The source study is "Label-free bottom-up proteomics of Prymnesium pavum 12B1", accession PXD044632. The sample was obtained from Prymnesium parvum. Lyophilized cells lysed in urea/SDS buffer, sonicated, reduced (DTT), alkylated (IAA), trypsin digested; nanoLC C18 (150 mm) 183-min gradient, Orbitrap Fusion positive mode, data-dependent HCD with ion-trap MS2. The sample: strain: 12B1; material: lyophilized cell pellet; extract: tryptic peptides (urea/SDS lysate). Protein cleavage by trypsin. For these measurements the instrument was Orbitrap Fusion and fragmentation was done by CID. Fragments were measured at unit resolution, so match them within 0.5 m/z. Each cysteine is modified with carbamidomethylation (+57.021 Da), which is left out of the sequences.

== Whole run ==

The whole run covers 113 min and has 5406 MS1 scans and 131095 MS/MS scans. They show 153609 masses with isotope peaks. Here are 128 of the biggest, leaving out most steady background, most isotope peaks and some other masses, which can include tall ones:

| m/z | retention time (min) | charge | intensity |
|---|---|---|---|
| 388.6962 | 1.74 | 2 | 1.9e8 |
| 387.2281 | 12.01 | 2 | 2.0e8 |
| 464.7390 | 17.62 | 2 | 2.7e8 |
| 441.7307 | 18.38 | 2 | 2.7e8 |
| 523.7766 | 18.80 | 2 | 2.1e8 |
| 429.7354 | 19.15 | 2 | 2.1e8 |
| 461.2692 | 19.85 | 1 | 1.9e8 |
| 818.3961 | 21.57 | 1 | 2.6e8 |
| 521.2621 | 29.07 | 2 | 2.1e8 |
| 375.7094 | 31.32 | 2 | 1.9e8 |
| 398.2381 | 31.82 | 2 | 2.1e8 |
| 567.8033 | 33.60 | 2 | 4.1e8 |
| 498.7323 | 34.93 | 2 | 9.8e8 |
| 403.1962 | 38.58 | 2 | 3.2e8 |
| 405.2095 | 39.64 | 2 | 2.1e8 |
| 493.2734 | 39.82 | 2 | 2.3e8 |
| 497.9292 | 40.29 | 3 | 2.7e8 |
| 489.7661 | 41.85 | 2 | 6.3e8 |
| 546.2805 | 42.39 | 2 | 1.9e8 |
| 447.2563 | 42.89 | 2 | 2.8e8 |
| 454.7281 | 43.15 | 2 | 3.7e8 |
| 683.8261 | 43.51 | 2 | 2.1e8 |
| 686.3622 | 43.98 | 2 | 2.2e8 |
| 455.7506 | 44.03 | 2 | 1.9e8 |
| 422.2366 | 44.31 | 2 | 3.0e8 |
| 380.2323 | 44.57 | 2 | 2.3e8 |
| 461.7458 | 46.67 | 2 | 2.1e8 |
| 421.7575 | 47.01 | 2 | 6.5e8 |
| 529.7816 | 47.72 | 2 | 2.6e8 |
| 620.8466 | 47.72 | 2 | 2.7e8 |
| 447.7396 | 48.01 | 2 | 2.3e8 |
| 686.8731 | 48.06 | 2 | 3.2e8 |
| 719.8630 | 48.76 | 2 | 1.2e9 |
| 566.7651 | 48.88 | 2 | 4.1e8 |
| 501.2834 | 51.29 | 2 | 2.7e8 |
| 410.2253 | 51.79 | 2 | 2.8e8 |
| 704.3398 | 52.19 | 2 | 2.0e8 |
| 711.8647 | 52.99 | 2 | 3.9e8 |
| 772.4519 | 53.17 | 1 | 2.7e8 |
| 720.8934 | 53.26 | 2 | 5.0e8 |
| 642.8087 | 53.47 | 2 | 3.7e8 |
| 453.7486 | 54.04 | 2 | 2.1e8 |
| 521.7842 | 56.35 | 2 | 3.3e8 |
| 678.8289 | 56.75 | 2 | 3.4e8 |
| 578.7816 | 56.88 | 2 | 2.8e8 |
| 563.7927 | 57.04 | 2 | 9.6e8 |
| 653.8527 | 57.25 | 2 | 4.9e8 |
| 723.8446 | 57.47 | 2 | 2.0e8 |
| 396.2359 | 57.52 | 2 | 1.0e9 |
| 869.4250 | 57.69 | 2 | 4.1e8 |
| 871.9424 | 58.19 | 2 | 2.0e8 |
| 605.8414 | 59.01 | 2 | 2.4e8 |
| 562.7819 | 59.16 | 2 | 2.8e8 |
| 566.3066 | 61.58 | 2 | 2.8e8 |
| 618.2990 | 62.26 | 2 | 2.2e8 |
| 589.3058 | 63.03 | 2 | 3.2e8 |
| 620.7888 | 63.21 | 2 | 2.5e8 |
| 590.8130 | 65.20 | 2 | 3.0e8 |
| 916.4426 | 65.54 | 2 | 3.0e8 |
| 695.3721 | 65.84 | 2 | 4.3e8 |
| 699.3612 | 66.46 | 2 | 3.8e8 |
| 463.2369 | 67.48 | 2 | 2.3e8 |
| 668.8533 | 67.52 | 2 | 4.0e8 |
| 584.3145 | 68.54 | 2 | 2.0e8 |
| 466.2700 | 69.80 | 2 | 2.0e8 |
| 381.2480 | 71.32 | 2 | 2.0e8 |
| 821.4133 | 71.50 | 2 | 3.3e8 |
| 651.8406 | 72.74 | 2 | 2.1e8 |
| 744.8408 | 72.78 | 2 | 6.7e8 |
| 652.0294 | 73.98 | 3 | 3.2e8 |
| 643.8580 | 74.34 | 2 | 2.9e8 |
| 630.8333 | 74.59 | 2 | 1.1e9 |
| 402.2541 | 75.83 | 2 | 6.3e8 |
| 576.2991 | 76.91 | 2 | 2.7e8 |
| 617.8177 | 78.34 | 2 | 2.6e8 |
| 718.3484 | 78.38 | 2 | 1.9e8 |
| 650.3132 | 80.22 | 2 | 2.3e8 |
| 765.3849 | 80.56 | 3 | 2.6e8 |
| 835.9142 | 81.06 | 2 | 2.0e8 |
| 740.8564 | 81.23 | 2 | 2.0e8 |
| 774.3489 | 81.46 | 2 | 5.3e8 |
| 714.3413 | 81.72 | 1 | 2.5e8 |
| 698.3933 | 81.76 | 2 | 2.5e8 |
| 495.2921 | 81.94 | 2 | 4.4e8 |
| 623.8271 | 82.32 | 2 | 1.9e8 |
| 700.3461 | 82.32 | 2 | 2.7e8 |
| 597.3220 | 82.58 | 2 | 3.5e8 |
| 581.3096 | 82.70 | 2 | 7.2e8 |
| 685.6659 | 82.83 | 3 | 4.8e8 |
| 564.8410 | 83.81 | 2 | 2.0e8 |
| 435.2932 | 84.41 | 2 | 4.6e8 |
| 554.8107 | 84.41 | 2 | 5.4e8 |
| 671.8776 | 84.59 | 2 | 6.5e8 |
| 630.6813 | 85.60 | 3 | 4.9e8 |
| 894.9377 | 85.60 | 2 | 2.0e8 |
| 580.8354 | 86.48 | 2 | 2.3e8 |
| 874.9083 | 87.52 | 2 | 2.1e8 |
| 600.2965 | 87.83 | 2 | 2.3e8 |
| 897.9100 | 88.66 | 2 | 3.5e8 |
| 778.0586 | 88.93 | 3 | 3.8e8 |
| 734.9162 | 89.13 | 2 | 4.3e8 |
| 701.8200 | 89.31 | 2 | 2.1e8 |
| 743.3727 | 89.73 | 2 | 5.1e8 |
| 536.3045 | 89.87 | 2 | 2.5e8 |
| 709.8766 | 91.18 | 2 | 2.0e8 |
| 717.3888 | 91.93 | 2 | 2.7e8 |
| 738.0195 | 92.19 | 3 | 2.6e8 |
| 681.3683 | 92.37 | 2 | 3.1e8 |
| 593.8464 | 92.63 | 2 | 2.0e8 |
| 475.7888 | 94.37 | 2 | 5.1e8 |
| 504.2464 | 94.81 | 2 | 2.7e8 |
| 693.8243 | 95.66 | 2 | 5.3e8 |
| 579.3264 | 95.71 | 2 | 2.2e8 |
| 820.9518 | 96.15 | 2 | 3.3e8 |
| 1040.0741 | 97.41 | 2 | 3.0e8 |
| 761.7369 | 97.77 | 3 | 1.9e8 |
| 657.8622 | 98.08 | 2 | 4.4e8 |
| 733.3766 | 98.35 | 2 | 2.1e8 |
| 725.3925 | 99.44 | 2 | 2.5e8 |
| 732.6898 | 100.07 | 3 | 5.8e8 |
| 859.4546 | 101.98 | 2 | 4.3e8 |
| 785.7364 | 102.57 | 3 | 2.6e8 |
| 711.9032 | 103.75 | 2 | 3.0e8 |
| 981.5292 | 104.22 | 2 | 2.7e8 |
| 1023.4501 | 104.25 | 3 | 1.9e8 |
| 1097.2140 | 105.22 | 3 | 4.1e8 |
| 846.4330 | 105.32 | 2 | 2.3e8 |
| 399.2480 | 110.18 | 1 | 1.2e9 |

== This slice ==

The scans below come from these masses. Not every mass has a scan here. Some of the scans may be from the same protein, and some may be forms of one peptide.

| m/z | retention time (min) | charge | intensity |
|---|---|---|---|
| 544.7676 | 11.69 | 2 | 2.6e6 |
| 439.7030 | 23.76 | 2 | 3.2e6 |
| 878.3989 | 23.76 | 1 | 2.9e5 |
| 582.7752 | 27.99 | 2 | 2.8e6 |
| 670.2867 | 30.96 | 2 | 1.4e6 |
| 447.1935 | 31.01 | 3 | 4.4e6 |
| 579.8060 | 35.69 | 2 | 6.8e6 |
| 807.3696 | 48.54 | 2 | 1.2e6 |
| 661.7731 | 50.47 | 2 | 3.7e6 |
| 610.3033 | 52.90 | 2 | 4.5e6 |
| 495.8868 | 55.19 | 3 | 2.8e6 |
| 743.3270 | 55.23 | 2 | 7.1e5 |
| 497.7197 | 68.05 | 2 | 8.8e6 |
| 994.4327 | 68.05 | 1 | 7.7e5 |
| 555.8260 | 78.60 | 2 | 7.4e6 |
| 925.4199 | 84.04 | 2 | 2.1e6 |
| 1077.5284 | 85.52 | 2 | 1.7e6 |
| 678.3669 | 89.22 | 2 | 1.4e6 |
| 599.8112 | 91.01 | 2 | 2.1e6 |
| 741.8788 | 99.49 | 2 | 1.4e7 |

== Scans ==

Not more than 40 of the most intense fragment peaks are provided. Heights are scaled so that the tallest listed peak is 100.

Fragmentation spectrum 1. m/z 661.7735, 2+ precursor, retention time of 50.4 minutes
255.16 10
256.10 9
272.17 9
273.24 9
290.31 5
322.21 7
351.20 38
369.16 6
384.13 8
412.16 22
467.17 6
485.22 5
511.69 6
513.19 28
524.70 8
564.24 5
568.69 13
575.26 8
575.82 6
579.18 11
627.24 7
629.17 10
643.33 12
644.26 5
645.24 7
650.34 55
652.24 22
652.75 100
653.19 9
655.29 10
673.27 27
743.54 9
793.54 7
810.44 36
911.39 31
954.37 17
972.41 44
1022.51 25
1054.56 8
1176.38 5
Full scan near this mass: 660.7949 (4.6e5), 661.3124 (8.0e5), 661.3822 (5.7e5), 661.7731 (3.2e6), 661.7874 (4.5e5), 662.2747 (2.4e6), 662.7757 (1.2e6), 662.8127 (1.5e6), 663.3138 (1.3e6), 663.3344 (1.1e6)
Best match: [-17.0265]-QYHTCPSDFGK
Estimated probability: 0.99
From: ShKT domain-containing protein (AB1Y20_022806, A0AB34JET2)
Fragment matches:
- 351.20: y(3)
- 384.13: a(3)
- 412.16: b(3)
- 485.22: a(4)
- 513.19: b(4)
- 524.70: y(9)²⁺
- 645.24: a(5)
- 650.34: y(6)
- 652.75: parent-H2O²⁺
- 655.29: b(5)-H2O
- 673.27: b(5)
- 810.44: y(7)
- 911.39: y(8)
- 954.37: b(8)-H2O
- 972.41: b(8)
- 1176.38: b(10)

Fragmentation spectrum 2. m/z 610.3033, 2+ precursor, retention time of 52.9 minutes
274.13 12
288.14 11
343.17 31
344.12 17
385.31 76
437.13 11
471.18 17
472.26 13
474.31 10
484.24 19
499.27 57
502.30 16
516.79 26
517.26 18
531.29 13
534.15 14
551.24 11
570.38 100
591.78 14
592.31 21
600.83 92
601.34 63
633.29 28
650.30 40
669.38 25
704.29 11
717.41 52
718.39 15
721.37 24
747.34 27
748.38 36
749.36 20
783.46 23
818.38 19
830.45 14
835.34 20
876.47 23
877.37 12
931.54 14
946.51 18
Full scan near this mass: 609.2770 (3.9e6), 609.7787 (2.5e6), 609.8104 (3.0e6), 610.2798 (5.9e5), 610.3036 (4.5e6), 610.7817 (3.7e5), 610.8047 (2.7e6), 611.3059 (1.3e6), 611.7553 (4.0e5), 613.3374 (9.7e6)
Best match: SGEYNVANPIR
Estimated probability: 0.99
From: Actin-related protein 3 (AB1Y20_006633, A0AB34IYB2)
Fragment matches:
- 274.13: b(3)
- 288.14: y(2)
- 385.31: y(3)
- 437.13: b(4)
- 499.27: y(4)
- 534.15: b(5)-NH3
- 551.24: b(5)
- 570.38: y(5)
- 600.83: parent-H2O²⁺
- 633.29: b(6)-NH3
- 650.30: b(6)
- 669.38: y(6)
- 704.29: b(7)-NH3
- 721.37: b(7)
- 783.46: y(7)
- 818.38: b(8)-NH3
- 835.34: b(8)
- 946.51: y(8)

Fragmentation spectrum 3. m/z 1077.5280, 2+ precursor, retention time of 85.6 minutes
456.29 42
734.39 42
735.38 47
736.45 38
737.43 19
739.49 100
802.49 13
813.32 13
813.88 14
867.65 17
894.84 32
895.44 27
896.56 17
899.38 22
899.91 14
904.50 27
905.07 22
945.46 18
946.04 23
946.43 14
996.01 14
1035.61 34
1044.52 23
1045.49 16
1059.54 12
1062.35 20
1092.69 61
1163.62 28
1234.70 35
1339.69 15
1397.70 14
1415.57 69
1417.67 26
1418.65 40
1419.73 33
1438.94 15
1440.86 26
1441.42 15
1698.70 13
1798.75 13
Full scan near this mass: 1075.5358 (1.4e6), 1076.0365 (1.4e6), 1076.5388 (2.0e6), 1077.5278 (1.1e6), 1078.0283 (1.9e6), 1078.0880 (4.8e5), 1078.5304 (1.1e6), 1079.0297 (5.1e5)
Best match: DAGLSNTGGFAAGPAQPADPLAR
Estimated probability: 0.90
From: Uncharacterized protein (AB1Y20_003257, A0AB34JCI1)
Fragment matches:
- 456.29: y(4)
- 739.49: y(7)
- 867.65: y(8)
- 899.38: y(19)²⁺
- 1035.61: y(10)
- 1044.52: b(12)-H2O
- 1092.69: y(11)
- 1163.62: y(12)
- 1234.70: y(13)
- 1397.70: b(16)-H2O
- 1415.57: b(16)
- 1438.94: y(15)
- 1698.70: b(19)

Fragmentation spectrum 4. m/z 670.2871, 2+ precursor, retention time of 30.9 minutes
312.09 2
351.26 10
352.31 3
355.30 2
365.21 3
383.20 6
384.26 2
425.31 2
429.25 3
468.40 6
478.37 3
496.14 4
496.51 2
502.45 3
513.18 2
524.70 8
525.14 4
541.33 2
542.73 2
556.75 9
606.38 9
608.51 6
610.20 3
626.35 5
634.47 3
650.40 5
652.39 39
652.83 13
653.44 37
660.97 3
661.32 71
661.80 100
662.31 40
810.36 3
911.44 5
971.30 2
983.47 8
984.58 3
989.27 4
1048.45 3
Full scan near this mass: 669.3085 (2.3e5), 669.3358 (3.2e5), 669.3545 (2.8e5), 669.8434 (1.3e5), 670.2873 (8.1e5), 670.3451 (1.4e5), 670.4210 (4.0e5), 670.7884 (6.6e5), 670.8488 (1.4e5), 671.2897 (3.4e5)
Against scan 1, the neutral mass is about 17.03 Da heavier. Shared peaks include scan 1's y(3), y(6), y(7), y(8) and y(9)²⁺. Moved by the same mass: that scan's b(3) to 429.25, b(8) to 989.27.
Best match: QYHTCPSDFGK
Estimated probability: 0.99
From: ShKT domain-containing protein (AB1Y20_022806, A0AB34JET2)
Fragment matches:
- 351.26: y(3)
- 352.31: y(3)+i
- 429.25: b(3)
- 513.18: b(4)-NH3
- 524.70: y(9)²⁺
- 606.38: y(10)²⁺
- 650.40: y(6)
- 661.32: parent-H2O²⁺
- 810.36: y(7)
- 911.44: y(8)
- 989.27: b(8)
- 1048.45: y(9)

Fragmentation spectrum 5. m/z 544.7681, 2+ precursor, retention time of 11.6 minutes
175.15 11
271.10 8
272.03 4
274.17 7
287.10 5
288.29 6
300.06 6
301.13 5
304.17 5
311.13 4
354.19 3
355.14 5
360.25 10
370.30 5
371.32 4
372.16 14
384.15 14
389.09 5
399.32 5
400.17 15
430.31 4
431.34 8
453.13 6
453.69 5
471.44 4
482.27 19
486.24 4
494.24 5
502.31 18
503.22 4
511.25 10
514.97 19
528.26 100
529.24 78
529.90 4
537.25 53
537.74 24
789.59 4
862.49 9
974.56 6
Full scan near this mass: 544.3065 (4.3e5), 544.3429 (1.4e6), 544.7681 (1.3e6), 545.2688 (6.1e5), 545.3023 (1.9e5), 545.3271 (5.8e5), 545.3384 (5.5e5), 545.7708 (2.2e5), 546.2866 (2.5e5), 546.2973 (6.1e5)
Best match: no peptide assigned

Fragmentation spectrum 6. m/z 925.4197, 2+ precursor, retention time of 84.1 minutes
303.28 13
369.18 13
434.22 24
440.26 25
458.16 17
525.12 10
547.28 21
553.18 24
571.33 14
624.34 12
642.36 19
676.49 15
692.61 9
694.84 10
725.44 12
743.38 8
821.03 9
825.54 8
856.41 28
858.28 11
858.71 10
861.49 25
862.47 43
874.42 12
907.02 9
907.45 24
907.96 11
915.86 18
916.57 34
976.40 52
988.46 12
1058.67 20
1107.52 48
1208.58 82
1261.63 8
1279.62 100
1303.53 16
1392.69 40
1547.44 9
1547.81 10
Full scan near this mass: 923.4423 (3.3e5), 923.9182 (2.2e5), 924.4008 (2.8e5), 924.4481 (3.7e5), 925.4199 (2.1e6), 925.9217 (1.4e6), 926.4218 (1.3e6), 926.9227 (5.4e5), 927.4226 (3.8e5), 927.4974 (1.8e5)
Best match: EAEGAIATMNGEELMGAR
Estimated probability: 0.99
From: RNA-binding protein 8A (AB1Y20_003921, A0AB34J820)
Fragment matches:
- 303.28: y(3)
- 369.18: b(4)-H2O
- 434.22: y(4)
- 440.26: b(5)-H2O
- 458.16: b(5)
- 547.28: y(5)
- 553.18: b(6)-H2O
- 571.33: b(6)
- 624.34: b(7)-H2O
- 642.36: b(7)
- 676.49: y(6)
- 725.44: b(8)-H2O
- 743.38: b(8)
- 825.54: y(16)²⁺
- 856.41: b(9)-H2O
- 862.47: y(8)
- 874.42: b(9)
- 916.57: parent-H2O²⁺
- 976.40: y(9)
- 988.46: b(10)
- 1107.52: y(10)
- 1208.58: y(11)
- 1261.63: y(12)-H2O
- 1279.62: y(12)
- 1303.53: b(13)
- 1392.69: y(13)
- 1547.81: b(15)

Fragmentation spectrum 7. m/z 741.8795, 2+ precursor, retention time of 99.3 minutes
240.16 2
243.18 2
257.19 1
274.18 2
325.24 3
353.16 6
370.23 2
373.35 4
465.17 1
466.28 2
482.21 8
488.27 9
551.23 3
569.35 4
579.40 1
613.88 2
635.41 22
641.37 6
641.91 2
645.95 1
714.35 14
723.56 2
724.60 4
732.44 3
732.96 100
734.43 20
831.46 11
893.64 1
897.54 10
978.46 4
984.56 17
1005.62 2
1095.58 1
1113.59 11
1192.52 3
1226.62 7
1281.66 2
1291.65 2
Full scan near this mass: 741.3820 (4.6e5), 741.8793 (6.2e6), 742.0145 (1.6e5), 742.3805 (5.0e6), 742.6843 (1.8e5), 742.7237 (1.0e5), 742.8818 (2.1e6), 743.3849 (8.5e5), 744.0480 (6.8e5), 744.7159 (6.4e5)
Best match: TVFEGGQALIDGFK at M+1
Estimated probability: 0.40
From: PKZILLA-1 giant polyketide synthase (PKZILLA-1, A0AB34IYJ6), if the peptide is right
Fragment matches:
- 373.35: y(7)-H2O²⁺
- 466.28: y(4)
- 579.40: y(5)
- 641.37: y(12)²⁺
- 732.44: parent-H2O²⁺
- 1005.62: y(10)
- 1113.59: b(11)-H2O

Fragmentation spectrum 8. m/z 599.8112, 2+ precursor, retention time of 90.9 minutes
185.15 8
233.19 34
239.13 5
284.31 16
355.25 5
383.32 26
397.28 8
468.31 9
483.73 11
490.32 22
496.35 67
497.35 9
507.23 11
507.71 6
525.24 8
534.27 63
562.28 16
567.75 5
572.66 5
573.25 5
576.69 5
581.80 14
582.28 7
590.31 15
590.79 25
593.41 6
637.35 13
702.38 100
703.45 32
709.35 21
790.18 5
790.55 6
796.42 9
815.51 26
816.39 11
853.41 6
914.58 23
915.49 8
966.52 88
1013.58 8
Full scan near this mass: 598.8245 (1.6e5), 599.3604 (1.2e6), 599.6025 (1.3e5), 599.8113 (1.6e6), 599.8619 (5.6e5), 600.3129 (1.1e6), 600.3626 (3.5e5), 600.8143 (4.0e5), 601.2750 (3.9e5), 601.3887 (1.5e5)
Best match: HNNPVFSGITL
Estimated probability: 0.99
From: Actin-related protein 3 (AB1Y20_006633, A0AB34IYB2)
Fragment matches:
- 233.19: y(2)
- 355.25: b(6)²⁺
- 483.73: b(9)²⁺
- 490.32: y(5)
- 534.27: b(10)²⁺ or a(5)
- 562.28: b(5)
- 590.79: parent-H2O²⁺
- 637.35: y(6)
- 709.35: b(6)
- 796.42: b(7)
- 815.51: y(8)-H2O
- 816.39: y(8)-H2O+i
- 853.41: b(8)
- 966.52: b(9)

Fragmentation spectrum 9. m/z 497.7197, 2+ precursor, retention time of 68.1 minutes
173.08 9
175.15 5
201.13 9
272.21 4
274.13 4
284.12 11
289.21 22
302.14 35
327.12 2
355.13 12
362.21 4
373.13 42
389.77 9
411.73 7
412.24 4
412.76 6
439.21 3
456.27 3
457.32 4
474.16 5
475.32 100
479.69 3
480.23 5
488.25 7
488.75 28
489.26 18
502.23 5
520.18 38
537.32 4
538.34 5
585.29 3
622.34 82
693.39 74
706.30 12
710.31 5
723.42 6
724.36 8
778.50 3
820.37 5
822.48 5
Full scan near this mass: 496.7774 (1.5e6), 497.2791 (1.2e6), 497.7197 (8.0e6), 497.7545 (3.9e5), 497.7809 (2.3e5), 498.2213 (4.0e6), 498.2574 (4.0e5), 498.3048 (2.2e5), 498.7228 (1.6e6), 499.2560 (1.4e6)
Best match: DGEAFWNR
Estimated probability: 0.99
From: ShKT domain-containing protein (AB1Y20_022806, A0AB34JET2)
Fragment matches:
- 173.08: b(2)
- 175.15: y(1)
- 272.21: y(2)-NH3
- 274.13: a(3)
- 284.12: b(3)-H2O
- 289.21: y(2)
- 302.14: b(3)
- 355.13: b(4)-H2O
- 373.13: b(4)
- 411.73: y(6)²⁺
- 457.32: y(3)-H2O
- 475.32: y(3)
- 488.75: parent-H2O²⁺
- 502.23: b(5)-H2O
- 520.18: b(5)
- 622.34: y(4)
- 693.39: y(5)
- 706.30: b(6)
- 820.37: b(7)
- 822.48: y(6)

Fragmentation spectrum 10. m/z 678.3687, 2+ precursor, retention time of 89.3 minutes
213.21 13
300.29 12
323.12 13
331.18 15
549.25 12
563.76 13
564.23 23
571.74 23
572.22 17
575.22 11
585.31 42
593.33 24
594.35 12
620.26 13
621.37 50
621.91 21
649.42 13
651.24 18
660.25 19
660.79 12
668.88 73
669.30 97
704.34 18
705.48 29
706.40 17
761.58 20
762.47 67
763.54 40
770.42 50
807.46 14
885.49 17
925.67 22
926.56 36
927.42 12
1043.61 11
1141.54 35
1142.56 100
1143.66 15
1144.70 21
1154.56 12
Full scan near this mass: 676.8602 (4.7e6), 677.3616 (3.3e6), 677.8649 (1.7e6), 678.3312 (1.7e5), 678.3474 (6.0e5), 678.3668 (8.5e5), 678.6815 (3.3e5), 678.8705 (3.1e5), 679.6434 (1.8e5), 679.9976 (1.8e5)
Best match: LPTGTDPWGVALK at M+1
Estimated probability: 0.99
From: ADP,ATP carrier protein (AB1Y20_008189, A0AB34IVR6)
Fragment matches:
- 331.18: y(3)
- 585.31: b(6)
- 621.37: y(12)²⁺
- 669.30: parent-H2O²⁺
- 770.42: y(7)
- 885.49: y(8)
- 925.67: b(9)
- 1043.61: y(10)
- 1144.70: y(11)

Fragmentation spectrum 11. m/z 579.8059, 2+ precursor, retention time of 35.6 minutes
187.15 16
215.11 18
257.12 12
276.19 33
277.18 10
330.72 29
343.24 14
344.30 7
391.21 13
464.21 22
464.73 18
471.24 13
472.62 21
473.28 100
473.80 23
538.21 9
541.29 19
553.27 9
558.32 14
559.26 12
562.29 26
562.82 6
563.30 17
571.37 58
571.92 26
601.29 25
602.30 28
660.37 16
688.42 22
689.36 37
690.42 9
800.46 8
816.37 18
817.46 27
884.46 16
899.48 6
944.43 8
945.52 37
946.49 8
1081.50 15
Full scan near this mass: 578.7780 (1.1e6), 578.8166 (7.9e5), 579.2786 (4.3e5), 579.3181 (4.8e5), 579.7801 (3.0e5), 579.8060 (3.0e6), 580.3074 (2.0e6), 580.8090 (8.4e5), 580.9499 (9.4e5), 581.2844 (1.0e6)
Best match: TIQQSPIDTR
Estimated probability: 0.99
From: Actin-related protein 3 (AB1Y20_006633, A0AB34IYB2)
Fragment matches:
- 187.15: a(2)
- 215.11: b(2)
- 276.19: y(2)
- 343.24: b(3)
- 391.21: y(3)
- 471.24: b(4)
- 541.29: b(5)-NH3
- 558.32: b(5)
- 601.29: y(5)
- 688.42: y(6)
- 816.37: y(7)
- 944.43: y(8)

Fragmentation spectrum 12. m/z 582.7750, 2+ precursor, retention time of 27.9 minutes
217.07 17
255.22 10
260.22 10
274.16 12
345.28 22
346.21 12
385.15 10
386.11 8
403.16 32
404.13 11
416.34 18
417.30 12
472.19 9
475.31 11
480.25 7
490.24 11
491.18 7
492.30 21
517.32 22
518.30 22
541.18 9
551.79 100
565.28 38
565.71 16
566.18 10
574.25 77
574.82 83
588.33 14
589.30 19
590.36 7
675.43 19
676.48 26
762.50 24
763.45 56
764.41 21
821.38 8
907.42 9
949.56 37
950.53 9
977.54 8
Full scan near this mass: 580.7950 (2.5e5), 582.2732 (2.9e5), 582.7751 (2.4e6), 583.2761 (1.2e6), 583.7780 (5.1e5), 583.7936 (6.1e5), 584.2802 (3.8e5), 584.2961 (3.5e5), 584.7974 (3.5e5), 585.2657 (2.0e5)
Best match: TDGESSATAGLR
Estimated probability: 0.99
From: Uncharacterized protein (AB1Y20_003257, A0AB34JCI1)
Fragment matches:
- 217.07: b(2)
- 274.16: b(3)
- 345.28: y(3)
- 385.15: b(4)-H2O
- 403.16: b(4)
- 404.13: b(4)+i
- 416.34: y(4)
- 472.19: b(5)-H2O
- 490.24: b(5)
- 517.32: y(5)
- 574.25: parent-H2O²⁺
- 588.33: y(6)
- 675.43: y(7)
- 762.50: y(8)

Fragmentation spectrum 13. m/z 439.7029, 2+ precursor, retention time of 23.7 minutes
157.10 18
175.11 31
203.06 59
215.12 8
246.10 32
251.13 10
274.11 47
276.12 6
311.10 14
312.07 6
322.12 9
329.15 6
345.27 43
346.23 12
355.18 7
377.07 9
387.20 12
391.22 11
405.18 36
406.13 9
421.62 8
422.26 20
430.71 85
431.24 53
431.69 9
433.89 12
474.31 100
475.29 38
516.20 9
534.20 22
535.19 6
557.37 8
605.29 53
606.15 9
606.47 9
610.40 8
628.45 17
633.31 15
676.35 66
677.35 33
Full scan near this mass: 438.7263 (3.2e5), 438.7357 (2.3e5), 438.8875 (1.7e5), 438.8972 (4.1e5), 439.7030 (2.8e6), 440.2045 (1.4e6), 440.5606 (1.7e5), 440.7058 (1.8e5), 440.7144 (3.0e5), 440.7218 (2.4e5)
Best match: SDAMEVAR
Estimated probability: 0.99
From: Actin-related protein 3 (AB1Y20_006633, A0AB34IYB2)
Fragment matches:
- 157.10: y(1)-H2O
- 175.11: y(1) or a(2)
- 203.06: b(2)
- 246.10: a(3) or y(2)
- 274.11: b(3)
- 345.27: y(3)
- 387.20: b(4)-H2O or y(7)-H2O²⁺
- 405.18: b(4)
- 406.13: b(4)+i
- 430.71: parent-H2O²⁺
- 474.31: y(4)
- 475.29: y(4)+i
- 516.20: b(5)-H2O
- 534.20: b(5)
- 535.19: b(5)+i
- 605.29: y(5)
- 606.15: y(5)+i
- 633.31: b(6)
- 676.35: y(6)
- 677.35: y(6)+i

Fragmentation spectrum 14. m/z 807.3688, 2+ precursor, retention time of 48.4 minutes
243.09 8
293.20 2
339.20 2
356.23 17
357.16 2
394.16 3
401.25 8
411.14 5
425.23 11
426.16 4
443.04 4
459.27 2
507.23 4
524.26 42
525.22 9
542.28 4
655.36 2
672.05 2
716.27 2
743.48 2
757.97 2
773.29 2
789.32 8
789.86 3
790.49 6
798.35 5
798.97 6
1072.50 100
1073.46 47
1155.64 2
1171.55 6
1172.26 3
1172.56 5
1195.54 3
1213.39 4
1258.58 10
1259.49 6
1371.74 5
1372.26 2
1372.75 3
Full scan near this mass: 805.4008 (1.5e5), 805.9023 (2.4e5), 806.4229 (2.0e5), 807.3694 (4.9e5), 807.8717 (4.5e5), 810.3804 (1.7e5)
Best match: NQLSVPSDDEQPER
Estimated probability: 0.90
From: ADP,ATP carrier protein (AB1Y20_008189, A0AB34IVR6)
Fragment matches:
- 243.09: b(2)
- 339.20: b(3)-NH3
- 356.23: b(3)
- 357.16: b(3)+i
- 401.25: y(3)
- 425.23: b(4)-H2O
- 524.26: b(5)-H2O
- 542.28: b(5)
- 773.29: y(6)
- 798.35: parent-H2O²⁺
- 1072.50: y(9)
- 1073.46: y(9)+i
- 1171.55: y(10)
- 1195.54: b(11)-H2O
- 1258.58: y(11)
- 1259.49: y(11)+i
- 1371.74: y(12)

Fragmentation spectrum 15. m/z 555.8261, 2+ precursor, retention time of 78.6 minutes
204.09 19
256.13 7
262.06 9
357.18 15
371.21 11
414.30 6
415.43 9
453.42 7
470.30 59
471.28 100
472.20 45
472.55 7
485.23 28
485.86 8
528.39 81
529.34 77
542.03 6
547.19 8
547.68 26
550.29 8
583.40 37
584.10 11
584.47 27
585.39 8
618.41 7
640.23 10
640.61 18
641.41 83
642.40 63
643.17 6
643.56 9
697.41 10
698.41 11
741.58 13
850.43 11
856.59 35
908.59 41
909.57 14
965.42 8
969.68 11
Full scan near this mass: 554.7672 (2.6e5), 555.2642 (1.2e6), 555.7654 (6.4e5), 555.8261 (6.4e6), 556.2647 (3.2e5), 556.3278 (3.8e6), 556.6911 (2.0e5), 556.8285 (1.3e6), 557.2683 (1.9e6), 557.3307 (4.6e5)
Best match: AAIDVIGGPLGK
Estimated probability: 0.99
From: ADP,ATP carrier protein (AB1Y20_008189, A0AB34IVR6)
Fragment matches:
- 204.09: y(2)
- 256.13: b(3)
- 371.21: b(4)
- 414.30: y(4)
- 453.42: y(5)-H2O
- 470.30: b(5)
- 471.28: y(5)
- 528.39: y(6)
- 583.40: b(6)
- 641.41: y(7)
- 697.41: b(8)

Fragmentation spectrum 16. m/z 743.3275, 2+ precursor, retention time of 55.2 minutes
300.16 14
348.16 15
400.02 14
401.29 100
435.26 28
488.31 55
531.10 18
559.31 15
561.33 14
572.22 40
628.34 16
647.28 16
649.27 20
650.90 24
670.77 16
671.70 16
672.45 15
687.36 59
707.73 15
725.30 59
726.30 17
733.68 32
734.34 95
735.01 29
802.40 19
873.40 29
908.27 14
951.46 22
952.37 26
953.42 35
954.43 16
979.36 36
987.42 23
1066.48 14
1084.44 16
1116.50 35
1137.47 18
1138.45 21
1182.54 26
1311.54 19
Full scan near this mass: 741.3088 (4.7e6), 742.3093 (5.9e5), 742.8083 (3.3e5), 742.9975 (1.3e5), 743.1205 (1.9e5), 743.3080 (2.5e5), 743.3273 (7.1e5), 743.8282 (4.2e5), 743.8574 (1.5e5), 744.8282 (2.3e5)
Best match: AGQIENWDHMER
Estimated probability: 0.99
From: Actin-related protein 3 (AB1Y20_006633, A0AB34IYB2)
Fragment matches:
- 435.26: y(3)
- 572.22: y(4)
- 687.36: y(5)
- 734.34: parent-H2O²⁺
- 873.40: y(6)
- 987.42: y(7)
- 1116.50: y(8)
- 1182.54: b(10)
- 1311.54: b(11)

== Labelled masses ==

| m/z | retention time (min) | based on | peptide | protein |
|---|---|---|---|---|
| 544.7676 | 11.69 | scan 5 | no label | - |
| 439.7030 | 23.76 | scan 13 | SDAMEVAR | Actin-related protein 3 (A0AB34IYB2) |
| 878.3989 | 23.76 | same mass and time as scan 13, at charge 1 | SDAMEVAR | Actin-related protein 3 (A0AB34IYB2) |
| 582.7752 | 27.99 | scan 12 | TDGESSATAGLR | Uncharacterized protein (A0AB34JCI1) |
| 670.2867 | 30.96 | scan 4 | QYHTCPSDFGK | ShKT domain-containing protein (A0AB34JET2) |
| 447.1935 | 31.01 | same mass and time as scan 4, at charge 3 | QYHTCPSDFGK | ShKT domain-containing protein (A0AB34JET2) |
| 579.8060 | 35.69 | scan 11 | TIQQSPIDTR | Actin-related protein 3 (A0AB34IYB2) |
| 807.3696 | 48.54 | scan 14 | NQLSVPSDDEQPER | ADP,ATP carrier protein (A0AB34IVR6) |
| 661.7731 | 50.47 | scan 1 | [-17.0265]-QYHTCPSDFGK | ShKT domain-containing protein (A0AB34JET2) |
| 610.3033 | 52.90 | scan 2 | SGEYNVANPIR | Actin-related protein 3 (A0AB34IYB2) |
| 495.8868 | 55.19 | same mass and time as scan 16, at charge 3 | AGQIENWDHMER | Actin-related protein 3 (A0AB34IYB2) |
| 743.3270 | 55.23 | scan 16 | AGQIENWDHMER | Actin-related protein 3 (A0AB34IYB2) |
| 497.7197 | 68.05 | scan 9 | DGEAFWNR | ShKT domain-containing protein (A0AB34JET2) |
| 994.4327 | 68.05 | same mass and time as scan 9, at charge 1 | DGEAFWNR | ShKT domain-containing protein (A0AB34JET2) |
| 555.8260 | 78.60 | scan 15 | AAIDVIGGPLGK | ADP,ATP carrier protein (A0AB34IVR6) |
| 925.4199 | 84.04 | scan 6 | EAEGAIATMNGEELMGAR | RNA-binding protein 8A (A0AB34J820) |
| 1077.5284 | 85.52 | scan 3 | DAGLSNTGGFAAGPAQPADPLAR | Uncharacterized protein (A0AB34JCI1) |
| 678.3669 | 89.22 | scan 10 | LPTGTDPWGVALK at M+1 | ADP,ATP carrier protein (A0AB34IVR6) |
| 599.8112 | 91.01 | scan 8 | HNNPVFSGITL | Actin-related protein 3 (A0AB34IYB2) |
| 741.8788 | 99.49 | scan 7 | TVFEGGQALIDGFK at M+1 (only a guess) | PKZILLA-1, if the peptide is right |

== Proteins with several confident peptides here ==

- Scans 1, 4 and 9: 2 peptides of ShKT domain-containing protein (AB1Y20_022806, A0AB34JET2). These scans cover residues 66-76 and 112-119 of its 391 residues.
- Scans 2, 8, 11, 13 and 16: 5 peptides of Actin-related protein 3 (AB1Y20_006633, A0AB34IYB2). These scans cover residues 115-137, 269-276, 352-361 and 459-469 of its 469 residues.
- Scans 3 and 12: 2 peptides of Uncharacterized protein (AB1Y20_003257, A0AB34JCI1). These scans cover residues 59-70 and 99-121 of its 217 residues.
- Scans 10, 14 and 15: 3 peptides of ADP,ATP carrier protein (AB1Y20_008189, A0AB34IVR6). These scans cover residues 43-56, 262-274 and 486-497 of its 553 residues.